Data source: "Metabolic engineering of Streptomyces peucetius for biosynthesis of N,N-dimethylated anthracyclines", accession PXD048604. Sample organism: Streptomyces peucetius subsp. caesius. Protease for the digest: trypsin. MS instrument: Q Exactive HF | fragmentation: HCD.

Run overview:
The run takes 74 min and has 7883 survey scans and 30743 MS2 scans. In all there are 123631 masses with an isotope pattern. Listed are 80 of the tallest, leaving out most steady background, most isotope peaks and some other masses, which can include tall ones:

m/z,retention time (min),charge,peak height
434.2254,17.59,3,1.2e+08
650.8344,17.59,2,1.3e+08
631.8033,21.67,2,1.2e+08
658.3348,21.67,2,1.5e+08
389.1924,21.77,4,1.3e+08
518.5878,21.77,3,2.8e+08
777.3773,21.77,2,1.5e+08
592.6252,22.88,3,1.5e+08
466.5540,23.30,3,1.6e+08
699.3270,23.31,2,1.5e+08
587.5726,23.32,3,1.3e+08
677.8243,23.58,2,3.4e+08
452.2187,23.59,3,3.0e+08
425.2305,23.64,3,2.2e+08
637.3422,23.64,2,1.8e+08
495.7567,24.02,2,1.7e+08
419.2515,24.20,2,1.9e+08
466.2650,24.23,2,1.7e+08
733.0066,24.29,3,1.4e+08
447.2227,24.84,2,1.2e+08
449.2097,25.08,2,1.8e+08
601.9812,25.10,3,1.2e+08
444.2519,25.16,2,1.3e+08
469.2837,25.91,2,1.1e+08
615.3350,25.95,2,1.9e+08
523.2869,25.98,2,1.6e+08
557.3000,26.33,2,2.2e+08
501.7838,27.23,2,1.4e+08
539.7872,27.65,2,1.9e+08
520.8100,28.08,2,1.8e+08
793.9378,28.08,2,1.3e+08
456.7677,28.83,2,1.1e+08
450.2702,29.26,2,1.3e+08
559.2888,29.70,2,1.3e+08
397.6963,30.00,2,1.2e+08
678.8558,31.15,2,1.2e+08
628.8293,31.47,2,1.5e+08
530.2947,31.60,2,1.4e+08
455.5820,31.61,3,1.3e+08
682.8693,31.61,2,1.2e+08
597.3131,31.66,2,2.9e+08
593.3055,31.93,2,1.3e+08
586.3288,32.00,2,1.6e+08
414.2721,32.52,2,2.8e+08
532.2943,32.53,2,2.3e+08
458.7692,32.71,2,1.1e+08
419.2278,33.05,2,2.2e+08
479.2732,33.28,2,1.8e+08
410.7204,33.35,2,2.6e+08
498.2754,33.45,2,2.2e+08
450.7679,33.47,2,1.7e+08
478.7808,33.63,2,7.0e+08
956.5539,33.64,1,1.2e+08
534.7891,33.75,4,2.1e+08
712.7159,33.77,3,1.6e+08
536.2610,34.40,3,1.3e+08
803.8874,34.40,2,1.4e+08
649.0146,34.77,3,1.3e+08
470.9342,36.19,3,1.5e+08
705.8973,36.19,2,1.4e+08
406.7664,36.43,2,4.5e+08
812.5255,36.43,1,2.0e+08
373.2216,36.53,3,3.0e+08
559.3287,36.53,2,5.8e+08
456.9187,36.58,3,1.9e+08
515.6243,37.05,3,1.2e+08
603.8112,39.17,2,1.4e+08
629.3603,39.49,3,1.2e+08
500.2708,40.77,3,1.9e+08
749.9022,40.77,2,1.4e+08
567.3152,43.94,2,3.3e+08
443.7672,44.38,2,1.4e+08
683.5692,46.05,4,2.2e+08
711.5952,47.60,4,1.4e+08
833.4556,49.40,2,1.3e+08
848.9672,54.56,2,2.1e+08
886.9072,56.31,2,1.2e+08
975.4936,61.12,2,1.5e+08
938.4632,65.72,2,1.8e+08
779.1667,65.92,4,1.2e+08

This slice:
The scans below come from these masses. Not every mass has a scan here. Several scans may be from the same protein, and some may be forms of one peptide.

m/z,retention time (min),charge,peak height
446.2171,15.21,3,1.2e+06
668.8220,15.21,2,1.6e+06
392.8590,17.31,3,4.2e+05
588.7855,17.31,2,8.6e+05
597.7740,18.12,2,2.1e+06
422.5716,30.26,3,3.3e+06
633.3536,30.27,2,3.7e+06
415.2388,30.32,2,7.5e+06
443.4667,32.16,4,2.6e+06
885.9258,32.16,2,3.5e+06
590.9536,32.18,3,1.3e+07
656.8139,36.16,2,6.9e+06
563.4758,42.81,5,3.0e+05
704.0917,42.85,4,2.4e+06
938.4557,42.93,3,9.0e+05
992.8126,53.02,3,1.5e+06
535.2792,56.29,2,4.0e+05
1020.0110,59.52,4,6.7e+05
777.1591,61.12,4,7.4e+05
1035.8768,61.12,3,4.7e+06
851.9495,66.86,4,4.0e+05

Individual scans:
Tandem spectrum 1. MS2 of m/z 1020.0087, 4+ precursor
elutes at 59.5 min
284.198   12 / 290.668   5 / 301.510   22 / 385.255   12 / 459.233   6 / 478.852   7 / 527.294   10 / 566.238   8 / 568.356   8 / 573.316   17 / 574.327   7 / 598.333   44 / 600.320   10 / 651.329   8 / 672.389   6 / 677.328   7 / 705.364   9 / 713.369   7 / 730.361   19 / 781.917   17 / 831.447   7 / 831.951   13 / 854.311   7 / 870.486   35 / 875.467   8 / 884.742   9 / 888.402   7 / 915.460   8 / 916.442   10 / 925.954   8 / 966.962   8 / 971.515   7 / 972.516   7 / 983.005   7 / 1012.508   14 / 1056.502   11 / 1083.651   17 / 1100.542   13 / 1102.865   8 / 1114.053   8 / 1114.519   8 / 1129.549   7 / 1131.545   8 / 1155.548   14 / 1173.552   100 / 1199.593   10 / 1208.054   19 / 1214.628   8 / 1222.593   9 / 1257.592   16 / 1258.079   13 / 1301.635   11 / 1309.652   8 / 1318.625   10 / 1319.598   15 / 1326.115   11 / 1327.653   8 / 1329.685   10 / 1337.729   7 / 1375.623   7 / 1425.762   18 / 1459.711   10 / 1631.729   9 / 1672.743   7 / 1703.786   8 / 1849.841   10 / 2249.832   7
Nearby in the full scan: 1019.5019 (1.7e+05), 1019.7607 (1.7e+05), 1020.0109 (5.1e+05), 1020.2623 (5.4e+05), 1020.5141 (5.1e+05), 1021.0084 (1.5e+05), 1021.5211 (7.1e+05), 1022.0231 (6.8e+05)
Peak assignments: none made
Top candidate: unknown

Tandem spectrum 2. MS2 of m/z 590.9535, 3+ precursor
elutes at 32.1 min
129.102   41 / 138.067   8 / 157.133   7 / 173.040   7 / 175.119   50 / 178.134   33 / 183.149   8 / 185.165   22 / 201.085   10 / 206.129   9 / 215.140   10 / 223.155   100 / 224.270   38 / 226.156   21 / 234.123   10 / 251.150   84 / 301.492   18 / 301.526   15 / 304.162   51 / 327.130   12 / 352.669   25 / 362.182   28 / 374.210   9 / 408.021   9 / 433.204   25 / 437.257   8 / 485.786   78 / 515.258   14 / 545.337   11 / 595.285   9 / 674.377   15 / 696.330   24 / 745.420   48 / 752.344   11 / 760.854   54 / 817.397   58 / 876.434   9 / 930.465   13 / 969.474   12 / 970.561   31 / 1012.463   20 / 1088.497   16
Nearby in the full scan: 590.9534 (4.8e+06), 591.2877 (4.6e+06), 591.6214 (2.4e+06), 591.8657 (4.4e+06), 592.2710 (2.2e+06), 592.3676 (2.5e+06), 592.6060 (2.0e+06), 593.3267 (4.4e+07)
Peak assignments:
175.119,y1
223.155,a2
251.150,b2
304.162,y2
352.669,y5++
362.182,b3-H2O
433.204,y3
515.258,y8++
595.285,b6
696.330,y12++
752.344,y13-NH3++
760.854,y13++
817.397,y14++
1012.463,y8-NH3
Top candidate: HLEASGFPIDRDEER
Posterior probability: 0.99

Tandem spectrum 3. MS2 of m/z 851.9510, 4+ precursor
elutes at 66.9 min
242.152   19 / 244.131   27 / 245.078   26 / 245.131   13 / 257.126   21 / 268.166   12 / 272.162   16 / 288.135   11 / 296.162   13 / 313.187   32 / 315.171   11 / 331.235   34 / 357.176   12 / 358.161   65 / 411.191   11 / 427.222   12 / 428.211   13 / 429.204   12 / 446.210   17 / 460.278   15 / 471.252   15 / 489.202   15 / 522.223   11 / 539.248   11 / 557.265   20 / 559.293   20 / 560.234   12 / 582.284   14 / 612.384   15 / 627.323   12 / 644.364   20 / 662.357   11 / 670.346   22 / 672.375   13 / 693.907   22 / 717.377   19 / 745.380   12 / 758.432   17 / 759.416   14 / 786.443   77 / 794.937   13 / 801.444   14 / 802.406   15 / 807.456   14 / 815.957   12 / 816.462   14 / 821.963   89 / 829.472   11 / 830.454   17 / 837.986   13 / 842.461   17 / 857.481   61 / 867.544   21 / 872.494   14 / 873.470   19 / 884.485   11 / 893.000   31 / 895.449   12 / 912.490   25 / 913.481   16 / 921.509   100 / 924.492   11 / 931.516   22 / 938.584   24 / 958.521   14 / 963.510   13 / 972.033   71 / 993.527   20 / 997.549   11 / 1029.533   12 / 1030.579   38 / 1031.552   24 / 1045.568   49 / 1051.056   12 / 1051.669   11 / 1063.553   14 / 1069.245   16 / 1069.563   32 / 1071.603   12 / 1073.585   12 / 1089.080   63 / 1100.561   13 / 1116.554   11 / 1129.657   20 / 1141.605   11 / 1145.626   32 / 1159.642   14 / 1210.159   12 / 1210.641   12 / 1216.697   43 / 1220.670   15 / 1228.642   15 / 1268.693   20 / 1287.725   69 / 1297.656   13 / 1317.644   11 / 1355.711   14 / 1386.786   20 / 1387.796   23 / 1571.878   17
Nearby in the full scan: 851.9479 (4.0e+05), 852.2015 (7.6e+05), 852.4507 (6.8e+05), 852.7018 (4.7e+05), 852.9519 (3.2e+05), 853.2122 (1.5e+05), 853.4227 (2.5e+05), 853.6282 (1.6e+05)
Peak assignments:
242.152,int. QL
244.131,int. DK
245.078,int. DE
245.131,int. LM
257.126,int. AGQ
296.162,b3-NH3
313.187,b3
331.235,y3
357.176,int. QLD
358.161,int. LDE
411.191,b4-NH3
428.211,b4
446.210,int. MADK
460.278,y4
489.202,int. DELM
539.248,b5-H2O
557.265,b5
644.364,y12++
670.346,b6
693.907,y13++
786.443,y15++
821.963,y16++
857.481,y17++
884.485,y18-NH3++
893.000,y18++
912.490,y27+++
921.509,y19++
931.516,y8
963.510,y20-NH3++
972.033,y20++
1030.579,y9
1031.552,y30+++
1045.568,y21++
1069.245,y31+++
1089.080,y22++
1129.657,y10
1145.626,y23++
1216.697,y11
1228.642,b11
1287.725,y12
1297.656,b12-H2O
1386.786,y13
1387.796,y13 13C
1571.878,y15
Top candidate: AQLDELMADKLSFTGAAAGQVASVVSRVEEIAK
Posterior probability: 0.99

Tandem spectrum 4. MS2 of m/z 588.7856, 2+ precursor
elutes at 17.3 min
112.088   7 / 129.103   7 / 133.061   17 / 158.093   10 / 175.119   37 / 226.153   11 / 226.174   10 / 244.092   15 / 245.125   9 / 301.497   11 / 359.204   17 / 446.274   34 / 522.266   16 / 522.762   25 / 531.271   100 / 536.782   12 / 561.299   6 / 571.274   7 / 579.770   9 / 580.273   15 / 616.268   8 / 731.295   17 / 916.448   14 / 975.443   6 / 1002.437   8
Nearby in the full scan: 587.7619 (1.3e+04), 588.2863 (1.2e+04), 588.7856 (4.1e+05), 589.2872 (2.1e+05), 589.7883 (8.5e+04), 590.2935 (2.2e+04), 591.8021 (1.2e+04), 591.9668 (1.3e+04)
Peak assignments:
112.088,R-NH3 immonium
158.093,y1-NH3
175.119,y1
244.092,b2
245.125,y2-NH3
359.204,y6++
446.274,y4
522.266,y9-H2O++
522.762,y9-NH3++
531.271,y9++
561.299,y5
580.273,prec-NH3++
616.268,b5
731.295,b6
916.448,y8-NH3
Top candidate: DQSERDLASR
Posterior probability: 0.99

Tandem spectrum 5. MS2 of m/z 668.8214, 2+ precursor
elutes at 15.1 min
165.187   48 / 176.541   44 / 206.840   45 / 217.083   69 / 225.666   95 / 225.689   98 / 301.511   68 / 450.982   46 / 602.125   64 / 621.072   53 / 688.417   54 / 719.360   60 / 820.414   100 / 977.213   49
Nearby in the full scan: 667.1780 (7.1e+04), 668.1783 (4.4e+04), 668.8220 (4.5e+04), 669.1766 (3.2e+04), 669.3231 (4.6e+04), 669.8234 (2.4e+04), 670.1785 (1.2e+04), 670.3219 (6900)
Peak assignments:
217.083,b2
719.360,y6
820.414,y7
Top candidate: SESNVTEDKTAR
Posterior probability: 0.90

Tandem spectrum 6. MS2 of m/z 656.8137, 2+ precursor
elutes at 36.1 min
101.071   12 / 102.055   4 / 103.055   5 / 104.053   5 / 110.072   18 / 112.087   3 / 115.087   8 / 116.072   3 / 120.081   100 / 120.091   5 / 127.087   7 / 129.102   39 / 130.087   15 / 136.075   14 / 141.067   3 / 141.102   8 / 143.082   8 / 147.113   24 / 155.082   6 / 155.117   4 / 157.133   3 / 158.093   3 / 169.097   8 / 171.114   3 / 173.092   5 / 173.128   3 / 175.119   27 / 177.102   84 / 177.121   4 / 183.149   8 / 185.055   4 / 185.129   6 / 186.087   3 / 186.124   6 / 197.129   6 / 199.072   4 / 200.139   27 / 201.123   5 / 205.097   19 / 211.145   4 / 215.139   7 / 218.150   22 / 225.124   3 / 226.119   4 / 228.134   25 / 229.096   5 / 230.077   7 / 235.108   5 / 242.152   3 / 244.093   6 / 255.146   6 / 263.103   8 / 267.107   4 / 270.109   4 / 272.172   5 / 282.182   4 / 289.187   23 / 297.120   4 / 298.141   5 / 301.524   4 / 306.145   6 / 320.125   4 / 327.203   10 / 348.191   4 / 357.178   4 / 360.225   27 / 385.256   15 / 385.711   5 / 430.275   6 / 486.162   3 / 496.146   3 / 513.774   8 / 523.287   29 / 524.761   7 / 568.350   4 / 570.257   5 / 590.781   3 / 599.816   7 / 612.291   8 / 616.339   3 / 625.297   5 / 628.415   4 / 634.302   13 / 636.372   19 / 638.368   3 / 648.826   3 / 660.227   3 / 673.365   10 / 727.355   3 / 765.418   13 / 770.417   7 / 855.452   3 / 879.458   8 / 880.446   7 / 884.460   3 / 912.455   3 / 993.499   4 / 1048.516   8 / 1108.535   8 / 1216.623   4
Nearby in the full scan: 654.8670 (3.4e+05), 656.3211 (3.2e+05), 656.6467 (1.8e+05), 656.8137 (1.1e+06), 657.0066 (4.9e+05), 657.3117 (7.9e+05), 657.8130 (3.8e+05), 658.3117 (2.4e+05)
Peak assignments:
102.055,E immonium
115.087,int. AA-CO
120.081,F immonium
129.102,y1-H2O
130.087,y1-NH3
136.075,Y immonium
143.082,int. AA
147.113,y1
177.102,a2
200.139,y2-H2O
201.123,y2-NH3
205.097,b2
218.150,y2
229.096,int. NN
230.077,int. DN
235.108,int. YA
244.093,int. NE
263.103,int. FD
289.187,y3
306.145,int. YAA
320.125,b3
348.191,int. LYA
357.178,int. NEL
360.225,y4
523.287,y5
636.372,y6
660.227,b6-NH3
765.418,y7
879.458,y8
993.499,y9
1108.535,y10
Top candidate: GFDNNELYAAAK
Posterior probability: 0.99

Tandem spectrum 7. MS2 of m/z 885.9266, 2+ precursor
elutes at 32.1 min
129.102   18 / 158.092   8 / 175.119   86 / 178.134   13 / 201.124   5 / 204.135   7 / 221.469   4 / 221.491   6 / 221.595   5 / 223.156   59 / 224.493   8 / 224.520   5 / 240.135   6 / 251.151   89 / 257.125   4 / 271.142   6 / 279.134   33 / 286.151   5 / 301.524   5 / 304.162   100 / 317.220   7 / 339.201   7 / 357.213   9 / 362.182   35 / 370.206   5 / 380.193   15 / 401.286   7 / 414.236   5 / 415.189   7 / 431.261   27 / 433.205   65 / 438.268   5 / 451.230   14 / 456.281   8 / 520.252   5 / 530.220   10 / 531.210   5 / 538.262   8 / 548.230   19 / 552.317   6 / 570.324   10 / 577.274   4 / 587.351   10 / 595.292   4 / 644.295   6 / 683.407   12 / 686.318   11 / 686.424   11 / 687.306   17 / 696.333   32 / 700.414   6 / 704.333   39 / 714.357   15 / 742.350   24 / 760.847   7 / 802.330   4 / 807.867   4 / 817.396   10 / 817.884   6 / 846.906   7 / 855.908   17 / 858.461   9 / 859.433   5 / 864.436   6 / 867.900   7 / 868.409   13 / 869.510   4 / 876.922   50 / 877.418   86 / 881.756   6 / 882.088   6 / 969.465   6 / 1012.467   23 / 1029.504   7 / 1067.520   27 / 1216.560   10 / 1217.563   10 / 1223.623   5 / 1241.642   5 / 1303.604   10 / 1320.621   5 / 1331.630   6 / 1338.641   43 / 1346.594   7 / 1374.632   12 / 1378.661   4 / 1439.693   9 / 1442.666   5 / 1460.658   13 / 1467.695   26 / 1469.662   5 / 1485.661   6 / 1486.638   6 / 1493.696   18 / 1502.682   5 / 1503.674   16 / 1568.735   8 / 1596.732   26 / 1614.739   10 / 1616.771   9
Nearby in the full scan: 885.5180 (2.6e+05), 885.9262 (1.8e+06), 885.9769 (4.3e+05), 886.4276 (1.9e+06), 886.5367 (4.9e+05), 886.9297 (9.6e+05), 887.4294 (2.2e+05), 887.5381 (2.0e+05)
Same neutral mass as scan 2, in a different charge state and at about the same time. The peaks in common include that scan's b2, b6, y1, y2, y3, y12++, y13++ and y14++.
Peak assignments:
158.092,y1-NH3
175.119,y1
223.156,a2
251.151,b2
286.151,y2-H2O
304.162,y2
362.182,b3-H2O
380.193,b3
415.189,y3-H2O
433.205,y3
451.230,b4
520.252,b5-H2O
530.220,y4-H2O
531.210,y4-NH3
538.262,b5
548.230,y4
577.274,b6-H2O
595.292,b6
686.318,y5-H2O
687.306,y5-NH3
696.333,y12++
704.333,y5
714.357,a7
742.350,b7
760.847,y13++
802.330,y6-NH3
817.396,y14++
876.922,prec-H2O++
877.418,prec-NH3++
1012.467,y8-NH3
1029.504,y8
1067.520,b10
1216.560,y10-NH3
1217.563,y10-NH3 13C
1223.623,b11
1303.604,y11-NH3
1320.621,y11
1338.641,b12
1374.632,y12-NH3
1439.693,a13
1467.695,b13
1502.682,y13-H2O
1503.674,y13-NH3
1568.735,a14
1596.732,b14
1616.771,y14-NH3
Top candidate: HLEASGFPIDRDEER
Posterior probability: 0.99

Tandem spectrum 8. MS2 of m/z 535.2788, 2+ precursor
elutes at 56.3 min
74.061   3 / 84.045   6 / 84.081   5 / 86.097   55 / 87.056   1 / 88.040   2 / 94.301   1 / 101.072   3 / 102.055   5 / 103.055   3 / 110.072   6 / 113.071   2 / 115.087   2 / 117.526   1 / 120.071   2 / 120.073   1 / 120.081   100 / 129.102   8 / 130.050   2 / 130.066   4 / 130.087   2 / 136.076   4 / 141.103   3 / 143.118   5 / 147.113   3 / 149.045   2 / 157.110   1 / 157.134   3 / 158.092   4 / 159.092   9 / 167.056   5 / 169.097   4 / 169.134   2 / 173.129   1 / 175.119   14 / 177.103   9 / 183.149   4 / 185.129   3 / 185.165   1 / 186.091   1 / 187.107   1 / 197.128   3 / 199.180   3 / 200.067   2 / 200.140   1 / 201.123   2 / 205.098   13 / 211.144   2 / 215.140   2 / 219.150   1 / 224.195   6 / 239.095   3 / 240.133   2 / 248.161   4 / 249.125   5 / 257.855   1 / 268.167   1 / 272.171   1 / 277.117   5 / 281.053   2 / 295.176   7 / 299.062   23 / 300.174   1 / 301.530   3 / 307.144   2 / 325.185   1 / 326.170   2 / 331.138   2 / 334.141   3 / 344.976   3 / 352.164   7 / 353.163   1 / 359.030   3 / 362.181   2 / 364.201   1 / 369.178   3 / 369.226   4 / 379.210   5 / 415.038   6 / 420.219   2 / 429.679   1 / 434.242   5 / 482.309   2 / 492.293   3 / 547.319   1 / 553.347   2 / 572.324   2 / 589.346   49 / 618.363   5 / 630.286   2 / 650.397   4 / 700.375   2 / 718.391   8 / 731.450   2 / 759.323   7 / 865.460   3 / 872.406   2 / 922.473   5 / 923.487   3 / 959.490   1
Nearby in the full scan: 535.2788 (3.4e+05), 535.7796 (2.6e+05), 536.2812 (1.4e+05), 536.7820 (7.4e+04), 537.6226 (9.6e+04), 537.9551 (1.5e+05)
Peak assignments:
84.045,E-H2O immonium
86.097,L/I immonium
102.055,E immonium
120.081,F immonium
157.110,y1-H2O
158.092,y1-NH3
175.119,y1
177.103,a2
183.149,int. PI-CO
205.098,b2
211.144,int. PI
249.125,int. FE-CO
268.167,int. PIG
277.117,int. FE
295.176,y5++
334.141,int. GFE
352.164,b3
362.181,y3-NH3
379.210,y3
492.293,y4
572.324,y5-NH3
589.346,y5
700.375,y6-H2O
718.391,y6
865.460,y7
922.473,y8
Top candidate: FGFEPIGFR
Posterior probability: 0.99

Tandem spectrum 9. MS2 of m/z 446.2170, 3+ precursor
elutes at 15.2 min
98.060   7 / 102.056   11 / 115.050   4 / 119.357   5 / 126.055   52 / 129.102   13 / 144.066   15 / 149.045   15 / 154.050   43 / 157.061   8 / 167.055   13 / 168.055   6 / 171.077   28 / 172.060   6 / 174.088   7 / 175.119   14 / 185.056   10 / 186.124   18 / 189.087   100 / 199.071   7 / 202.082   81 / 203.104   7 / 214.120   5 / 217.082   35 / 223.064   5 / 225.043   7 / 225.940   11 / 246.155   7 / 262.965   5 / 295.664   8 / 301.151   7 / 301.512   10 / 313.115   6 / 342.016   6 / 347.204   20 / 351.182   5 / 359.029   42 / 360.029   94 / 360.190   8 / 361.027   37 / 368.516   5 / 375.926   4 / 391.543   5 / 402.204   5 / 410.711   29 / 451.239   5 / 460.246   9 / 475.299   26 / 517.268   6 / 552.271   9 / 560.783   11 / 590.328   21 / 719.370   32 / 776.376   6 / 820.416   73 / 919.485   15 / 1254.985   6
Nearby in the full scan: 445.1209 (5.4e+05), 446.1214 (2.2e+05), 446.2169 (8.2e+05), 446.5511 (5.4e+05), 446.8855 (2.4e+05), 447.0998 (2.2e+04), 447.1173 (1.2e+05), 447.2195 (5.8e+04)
Same neutral mass as scan 5, in a different charge state and at about the same time. Shared peaks include that scan's b2, y6 and y7.
Peak assignments:
102.056,E immonium
174.088,int. SN-CO
175.119,y1
186.124,int. NV-CO
189.087,a2
199.071,b2-H2O
202.082,int. SN
214.120,int. NV
217.082,b2
246.155,y2
295.664,y5++
301.151,int. SNV
347.204,y3
351.182,y6-H2O++
360.190,y6++
402.204,y7-NH3++
410.711,y7++
451.239,y8-H2O++
460.246,y8++
475.299,y4
517.268,y9++
552.271,y10-NH3++
560.783,y10++
590.328,y5
719.370,y6
820.416,y7
919.485,y8
Top candidate: SESNVTEDKTAR
Posterior probability: 0.99

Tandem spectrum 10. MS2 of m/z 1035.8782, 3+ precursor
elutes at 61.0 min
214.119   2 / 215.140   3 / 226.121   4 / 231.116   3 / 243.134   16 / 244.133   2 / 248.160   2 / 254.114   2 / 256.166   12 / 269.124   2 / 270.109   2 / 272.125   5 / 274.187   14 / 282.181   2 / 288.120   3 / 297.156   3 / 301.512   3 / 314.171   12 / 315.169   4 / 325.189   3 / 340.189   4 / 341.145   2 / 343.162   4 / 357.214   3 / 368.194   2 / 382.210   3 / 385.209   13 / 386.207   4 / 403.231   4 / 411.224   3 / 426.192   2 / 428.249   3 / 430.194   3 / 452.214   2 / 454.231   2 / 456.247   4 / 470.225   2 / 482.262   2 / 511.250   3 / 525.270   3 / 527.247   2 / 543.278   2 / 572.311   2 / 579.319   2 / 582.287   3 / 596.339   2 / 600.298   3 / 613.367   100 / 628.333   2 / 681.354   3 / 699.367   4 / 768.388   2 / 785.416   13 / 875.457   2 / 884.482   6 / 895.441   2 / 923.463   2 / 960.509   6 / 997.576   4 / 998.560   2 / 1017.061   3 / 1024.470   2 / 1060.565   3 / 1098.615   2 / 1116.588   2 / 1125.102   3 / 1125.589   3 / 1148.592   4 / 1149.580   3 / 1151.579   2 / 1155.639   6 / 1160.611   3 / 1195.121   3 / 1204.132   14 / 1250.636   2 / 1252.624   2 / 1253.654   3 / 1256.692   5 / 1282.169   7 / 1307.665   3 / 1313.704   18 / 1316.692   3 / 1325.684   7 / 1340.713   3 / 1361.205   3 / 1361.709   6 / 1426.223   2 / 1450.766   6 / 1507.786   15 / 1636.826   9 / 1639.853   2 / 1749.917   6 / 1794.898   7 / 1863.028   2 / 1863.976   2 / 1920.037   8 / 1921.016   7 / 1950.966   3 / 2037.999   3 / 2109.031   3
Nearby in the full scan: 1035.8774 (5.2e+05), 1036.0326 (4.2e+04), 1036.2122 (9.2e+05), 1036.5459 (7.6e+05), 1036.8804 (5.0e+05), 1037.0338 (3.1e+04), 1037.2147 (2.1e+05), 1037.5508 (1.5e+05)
Peak assignments:
215.140,int. TL
243.134,int. LE
256.166,b3
270.109,int. GDP
272.125,int. VGD
274.187,y2
288.120,int. EAS
314.171,int. ALE
315.169,int. ASGV
340.189,int. PIE
357.214,a4
385.209,b4
386.207,y3-NH3
403.231,y3
428.249,a5
456.247,b5
525.270,b6-H2O
543.278,b6
582.287,b7-H2O
596.339,y5-NH3
600.298,b7
613.367,y5
681.354,b8-H2O
699.367,b8
768.388,b9-H2O
785.416,y7
875.457,y17++
884.482,y8
960.509,y19++
997.576,y9
1017.061,y20++
1060.565,y21++
1098.615,y10
1116.588,y22-NH3++
1125.102,y22++
1155.639,y11
1160.611,y23++
1195.121,y24-H2O++
1204.132,y24++
1253.654,y25++
1256.692,y12
1282.169,y26++
1313.704,y13
1316.692,y27-H2O++
1325.684,y27++
1361.205,y28++
1361.709,y28++ 13C
1450.766,y14
1507.786,y15
1636.826,y16
1749.917,y17
1920.037,y19
1950.966,b21
2109.031,b23
Top candidate: AALEASGVSAESIGLLEGHGTGTLVGDPIEVR
Posterior probability: 0.99

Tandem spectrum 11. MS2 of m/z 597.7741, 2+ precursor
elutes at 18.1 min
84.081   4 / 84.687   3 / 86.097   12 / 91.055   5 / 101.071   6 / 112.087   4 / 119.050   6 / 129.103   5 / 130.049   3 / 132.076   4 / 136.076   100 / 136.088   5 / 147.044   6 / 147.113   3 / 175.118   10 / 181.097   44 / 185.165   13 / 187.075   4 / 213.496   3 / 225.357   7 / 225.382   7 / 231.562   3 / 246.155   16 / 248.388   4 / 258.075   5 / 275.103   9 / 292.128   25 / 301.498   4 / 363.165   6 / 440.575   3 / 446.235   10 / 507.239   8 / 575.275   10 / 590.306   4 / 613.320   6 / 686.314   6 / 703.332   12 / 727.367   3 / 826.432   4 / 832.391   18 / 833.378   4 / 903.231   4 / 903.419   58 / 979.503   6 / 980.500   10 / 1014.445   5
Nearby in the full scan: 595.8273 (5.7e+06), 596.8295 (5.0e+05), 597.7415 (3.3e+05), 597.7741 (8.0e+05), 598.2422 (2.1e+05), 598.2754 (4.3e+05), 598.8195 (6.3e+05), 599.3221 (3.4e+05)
Peak assignments:
101.071,Q immonium
112.087,R-NH3 immonium
136.076,Y immonium
175.118,y1
246.155,y2
275.103,b2-NH3
292.128,b2
363.165,b3
446.235,y4
507.239,y9-H2O++
575.275,y5
686.314,y6-NH3
703.332,y6
903.419,y8
1014.445,y9-NH3
Top candidate: YQAEQEAEAR
Posterior probability: 0.99

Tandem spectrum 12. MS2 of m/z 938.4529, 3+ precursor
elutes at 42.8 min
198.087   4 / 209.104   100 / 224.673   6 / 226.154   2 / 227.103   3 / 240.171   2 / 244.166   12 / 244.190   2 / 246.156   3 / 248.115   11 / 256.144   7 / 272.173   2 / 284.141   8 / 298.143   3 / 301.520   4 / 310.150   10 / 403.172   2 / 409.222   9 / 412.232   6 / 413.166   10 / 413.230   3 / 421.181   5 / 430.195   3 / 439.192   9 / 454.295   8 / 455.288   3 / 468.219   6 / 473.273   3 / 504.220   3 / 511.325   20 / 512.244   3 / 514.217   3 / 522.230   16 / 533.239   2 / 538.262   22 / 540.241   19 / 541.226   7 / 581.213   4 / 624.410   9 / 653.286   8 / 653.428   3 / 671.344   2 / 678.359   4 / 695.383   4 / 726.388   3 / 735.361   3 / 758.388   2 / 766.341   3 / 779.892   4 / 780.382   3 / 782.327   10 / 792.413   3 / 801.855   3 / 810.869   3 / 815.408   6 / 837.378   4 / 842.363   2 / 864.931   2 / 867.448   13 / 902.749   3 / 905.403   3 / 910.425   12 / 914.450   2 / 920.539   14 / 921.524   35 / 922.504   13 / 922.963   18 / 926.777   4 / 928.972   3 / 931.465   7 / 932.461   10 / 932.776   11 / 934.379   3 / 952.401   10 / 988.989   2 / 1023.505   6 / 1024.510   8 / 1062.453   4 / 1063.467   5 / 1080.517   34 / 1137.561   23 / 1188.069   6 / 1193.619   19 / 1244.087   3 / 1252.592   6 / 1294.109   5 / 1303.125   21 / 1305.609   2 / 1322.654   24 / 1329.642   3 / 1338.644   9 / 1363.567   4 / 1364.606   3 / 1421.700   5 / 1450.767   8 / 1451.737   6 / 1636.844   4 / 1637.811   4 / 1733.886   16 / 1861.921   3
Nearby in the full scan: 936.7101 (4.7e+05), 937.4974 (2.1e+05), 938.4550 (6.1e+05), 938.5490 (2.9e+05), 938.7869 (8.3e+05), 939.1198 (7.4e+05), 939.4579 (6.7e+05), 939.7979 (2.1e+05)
Peak assignments:
209.104,b2
227.103,int. PE
246.156,y2
256.144,int. PW-CO
284.141,int. PW
310.150,b3
409.222,y3
412.232,int. PWK
413.166,int. PEAD
421.181,b4-H2O
439.192,b4
512.244,a5
522.230,b5-H2O
538.262,y4
540.241,b5
541.226,int. PEADQ
653.286,y5
766.341,b7
782.327,y6
801.855,b14-H2O++
810.869,b14++
837.378,b8
867.448,y14++
910.425,y7
922.963,y15-NH3++
931.465,y15++
932.461,prec-H2O+++
932.776,prec-NH3+++
934.379,b9-H2O
952.401,b9
988.989,y16++
1023.505,y8
1024.510,y17++
1062.453,b10-H2O
1080.517,y9
1137.561,y19++
1188.069,y20++
1193.619,y10
1244.087,y21-NH3++
1252.592,y21++
1294.109,y22-H2O++
1303.125,y22++
1305.609,y11-NH3
1322.654,y11
1329.642,y23-H2O++
1338.644,y23++
1363.567,b12
1450.767,y12
1636.844,y13
1733.886,y14
1861.921,y15
Top candidate: HATETPEADQPWKELGLKEDEYAR
Posterior probability: 0.99

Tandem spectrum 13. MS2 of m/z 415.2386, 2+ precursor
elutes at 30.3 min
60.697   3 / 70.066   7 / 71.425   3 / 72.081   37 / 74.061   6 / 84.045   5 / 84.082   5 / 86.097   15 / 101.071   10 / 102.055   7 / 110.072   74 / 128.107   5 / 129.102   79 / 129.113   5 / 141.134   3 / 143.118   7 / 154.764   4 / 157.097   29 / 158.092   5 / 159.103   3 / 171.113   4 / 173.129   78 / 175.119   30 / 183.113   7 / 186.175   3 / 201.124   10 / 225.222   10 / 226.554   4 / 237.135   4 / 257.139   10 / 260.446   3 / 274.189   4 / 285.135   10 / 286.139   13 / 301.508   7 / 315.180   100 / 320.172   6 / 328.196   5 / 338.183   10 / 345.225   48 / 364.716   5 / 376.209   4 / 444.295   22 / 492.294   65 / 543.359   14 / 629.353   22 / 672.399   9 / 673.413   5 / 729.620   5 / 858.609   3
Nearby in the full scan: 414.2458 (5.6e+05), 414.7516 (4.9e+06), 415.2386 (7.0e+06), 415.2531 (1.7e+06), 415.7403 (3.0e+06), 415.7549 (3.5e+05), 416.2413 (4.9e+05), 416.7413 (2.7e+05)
Peak assignments:
72.081,V immonium
74.061,a1
86.097,L/I immonium
110.072,H immonium
129.113,R immonium
143.118,int. GI-CO
158.092,y1-NH3
171.113,int. GI
173.129,a2
175.119,y1
183.113,b2-H2O
201.124,b2
237.135,int. VH
257.139,int. HF-CO
285.135,int. HF
315.180,y5++
320.172,b3-H2O
328.196,y3-NH3
338.183,b3
345.225,y3
364.716,y6++
492.294,y4
629.353,y5
Top candidate: TVHFGIR
Posterior probability: 0.99

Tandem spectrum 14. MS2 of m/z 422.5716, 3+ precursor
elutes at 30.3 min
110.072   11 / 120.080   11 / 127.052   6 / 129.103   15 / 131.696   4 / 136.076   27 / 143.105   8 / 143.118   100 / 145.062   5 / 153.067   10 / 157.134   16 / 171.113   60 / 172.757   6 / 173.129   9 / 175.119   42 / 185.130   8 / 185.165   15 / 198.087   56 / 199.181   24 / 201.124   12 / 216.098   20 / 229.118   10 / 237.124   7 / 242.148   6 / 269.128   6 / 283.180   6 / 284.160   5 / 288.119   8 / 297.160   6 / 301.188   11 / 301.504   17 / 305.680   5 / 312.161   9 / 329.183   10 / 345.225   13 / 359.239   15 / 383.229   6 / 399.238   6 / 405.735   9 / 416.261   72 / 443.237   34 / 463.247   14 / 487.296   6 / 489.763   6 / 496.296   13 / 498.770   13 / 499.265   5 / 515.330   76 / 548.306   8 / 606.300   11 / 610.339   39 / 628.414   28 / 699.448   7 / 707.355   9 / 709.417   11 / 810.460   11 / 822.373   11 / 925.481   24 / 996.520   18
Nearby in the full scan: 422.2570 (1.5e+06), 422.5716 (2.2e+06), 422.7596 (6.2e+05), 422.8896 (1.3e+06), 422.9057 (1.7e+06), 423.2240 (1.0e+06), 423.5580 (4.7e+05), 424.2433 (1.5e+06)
Peak assignments:
110.072,H immonium
143.118,a2
171.113,b2
175.119,y1
242.148,int. AVA
288.119,int. ADT
297.160,y5-NH3++
305.680,y5++
359.239,y3
405.735,y7++
463.247,y8++
489.763,b10++
496.296,y4
498.770,y9++
548.306,y10++
610.339,y5
709.417,y6
810.460,y7
925.481,y8
996.520,y9
Top candidate: VAVADTVNHAIR
Posterior probability: 0.99

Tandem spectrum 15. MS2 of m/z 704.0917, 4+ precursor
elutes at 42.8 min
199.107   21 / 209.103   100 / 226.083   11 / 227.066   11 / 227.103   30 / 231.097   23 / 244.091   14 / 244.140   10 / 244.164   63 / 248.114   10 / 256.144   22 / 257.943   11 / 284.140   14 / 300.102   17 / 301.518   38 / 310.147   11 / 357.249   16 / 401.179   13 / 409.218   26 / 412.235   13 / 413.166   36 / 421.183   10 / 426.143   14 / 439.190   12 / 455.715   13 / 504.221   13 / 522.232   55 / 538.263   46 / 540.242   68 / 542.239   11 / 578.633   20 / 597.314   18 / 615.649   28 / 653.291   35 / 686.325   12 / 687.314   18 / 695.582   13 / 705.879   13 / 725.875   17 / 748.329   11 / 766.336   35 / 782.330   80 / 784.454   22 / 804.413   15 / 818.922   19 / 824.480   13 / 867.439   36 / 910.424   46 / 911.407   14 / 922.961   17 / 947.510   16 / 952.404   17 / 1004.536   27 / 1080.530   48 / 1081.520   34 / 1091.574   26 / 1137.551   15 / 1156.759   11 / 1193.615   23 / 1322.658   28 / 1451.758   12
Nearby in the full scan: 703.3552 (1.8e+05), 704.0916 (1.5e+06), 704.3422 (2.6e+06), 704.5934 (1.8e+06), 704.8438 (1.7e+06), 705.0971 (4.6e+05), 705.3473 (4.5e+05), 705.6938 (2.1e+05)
Same neutral mass as scan 12, in a different charge state and at about the same time. Recurring here: that scan's y5, y6, y7, y9, y10, y11, y14++ and y19++.
Peak assignments:
199.107,int. TP
209.103,b2
227.103,int. PE
231.097,int. TE
244.091,int. DQ
256.144,int. PW-CO
284.140,int. PW
310.147,b3
409.218,y3
412.235,int. PWK
413.166,int. PEAD
421.183,b4-H2O
439.190,b4
455.715,y7++
522.232,b5-H2O
538.263,y4
540.242,b5
578.633,y14+++
597.314,y10++
653.291,y5
725.875,y12++
748.329,b7-H2O
766.336,b7
782.330,y6
818.922,y13++
867.439,y14++
910.424,y7
922.961,y15-NH3++
952.404,b9
1080.530,y9
1137.551,y19++
1193.615,y10
1322.658,y11
Top candidate: HATETPEADQPWKELGLKEDEYAR
Posterior probability: 0.99

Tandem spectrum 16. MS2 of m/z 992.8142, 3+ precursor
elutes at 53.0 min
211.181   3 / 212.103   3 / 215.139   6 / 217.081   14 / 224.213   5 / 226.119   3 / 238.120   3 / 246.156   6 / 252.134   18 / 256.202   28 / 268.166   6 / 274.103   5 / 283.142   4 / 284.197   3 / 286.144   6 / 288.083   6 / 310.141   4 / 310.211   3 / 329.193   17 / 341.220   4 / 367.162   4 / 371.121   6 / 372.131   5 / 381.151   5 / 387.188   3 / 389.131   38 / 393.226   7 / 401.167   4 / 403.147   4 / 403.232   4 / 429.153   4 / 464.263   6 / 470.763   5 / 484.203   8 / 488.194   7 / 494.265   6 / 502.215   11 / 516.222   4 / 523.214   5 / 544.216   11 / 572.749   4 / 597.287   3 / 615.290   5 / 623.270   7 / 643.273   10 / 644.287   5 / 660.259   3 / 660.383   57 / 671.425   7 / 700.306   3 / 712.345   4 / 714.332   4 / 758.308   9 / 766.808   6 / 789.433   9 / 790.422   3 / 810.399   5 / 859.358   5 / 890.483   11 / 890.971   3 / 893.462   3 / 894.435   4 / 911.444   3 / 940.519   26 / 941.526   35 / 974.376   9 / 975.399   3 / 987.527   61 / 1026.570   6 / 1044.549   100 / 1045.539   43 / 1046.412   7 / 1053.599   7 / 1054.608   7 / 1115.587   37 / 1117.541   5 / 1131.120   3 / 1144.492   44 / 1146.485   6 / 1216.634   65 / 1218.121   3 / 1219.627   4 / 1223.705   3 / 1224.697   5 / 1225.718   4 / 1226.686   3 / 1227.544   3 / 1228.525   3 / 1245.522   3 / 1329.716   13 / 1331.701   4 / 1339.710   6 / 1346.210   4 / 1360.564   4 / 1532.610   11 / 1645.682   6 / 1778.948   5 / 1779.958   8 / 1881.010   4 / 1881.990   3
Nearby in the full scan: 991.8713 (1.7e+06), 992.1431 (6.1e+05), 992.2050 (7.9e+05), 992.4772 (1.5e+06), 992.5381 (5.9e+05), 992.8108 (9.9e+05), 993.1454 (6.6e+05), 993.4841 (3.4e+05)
Peak assignments:
215.139,int. IT
217.081,int. DT
226.119,int. AGP
246.156,y2
268.166,int. PVA
274.103,int. TDG
288.083,int. DGD
381.151,b4
387.188,int. TDAV
389.131,int. TDGD
393.226,y3
401.167,int. DGDL
403.147,int. DTDA
464.263,y4
494.265,y9++
516.222,a5
523.214,b10++
544.216,b5
572.749,b11++
623.270,b12++
660.383,y6
758.308,b7
766.808,b15++
789.433,y7
859.358,b8
890.483,y8
974.376,b9
987.527,y9
1044.549,y10
1115.587,y11
1144.492,b11
1216.634,y12
1227.544,b12-H2O
1245.522,b12
1329.716,y13
1360.564,b13
1532.610,b15
1645.682,b16
Top candidate: GGEHYVDTDAVTDGDLITAGPTEPVAFAR as its M+2 isotope
Posterior probability: 0.99

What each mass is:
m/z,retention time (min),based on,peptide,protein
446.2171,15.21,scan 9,SESNVTEDKTAR,-
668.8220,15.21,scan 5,SESNVTEDKTAR,-
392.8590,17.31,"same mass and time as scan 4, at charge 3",DQSERDLASR,-
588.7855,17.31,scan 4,DQSERDLASR,-
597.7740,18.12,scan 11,YQAEQEAEAR,-
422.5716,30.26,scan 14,VAVADTVNHAIR,-
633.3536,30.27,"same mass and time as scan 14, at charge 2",VAVADTVNHAIR,-
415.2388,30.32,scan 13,TVHFGIR,-
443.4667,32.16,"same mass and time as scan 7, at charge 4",HLEASGFPIDRDEER,-
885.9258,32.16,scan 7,HLEASGFPIDRDEER,-
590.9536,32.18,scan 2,HLEASGFPIDRDEER,-
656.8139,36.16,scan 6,GFDNNELYAAAK,-
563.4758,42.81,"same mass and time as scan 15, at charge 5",HATETPEADQPWKELGLKEDEYAR,-
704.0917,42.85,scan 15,HATETPEADQPWKELGLKEDEYAR,-
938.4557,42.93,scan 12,HATETPEADQPWKELGLKEDEYAR,-
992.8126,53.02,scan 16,GGEHYVDTDAVTDGDLITAGPTEPVAFAR as its M+2 isotope,-
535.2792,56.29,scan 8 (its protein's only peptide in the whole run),FGFEPIGFR,rimI (rests on one peptide)
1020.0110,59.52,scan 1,unknown,-
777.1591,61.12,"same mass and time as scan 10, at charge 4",AALEASGVSAESIGLLEGHGTGTLVGDPIEVR,-
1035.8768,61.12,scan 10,AALEASGVSAESIGLLEGHGTGTLVGDPIEVR,-
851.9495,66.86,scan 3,AQLDELMADKLSFTGAAAGQVASVVSRVEEIAK,-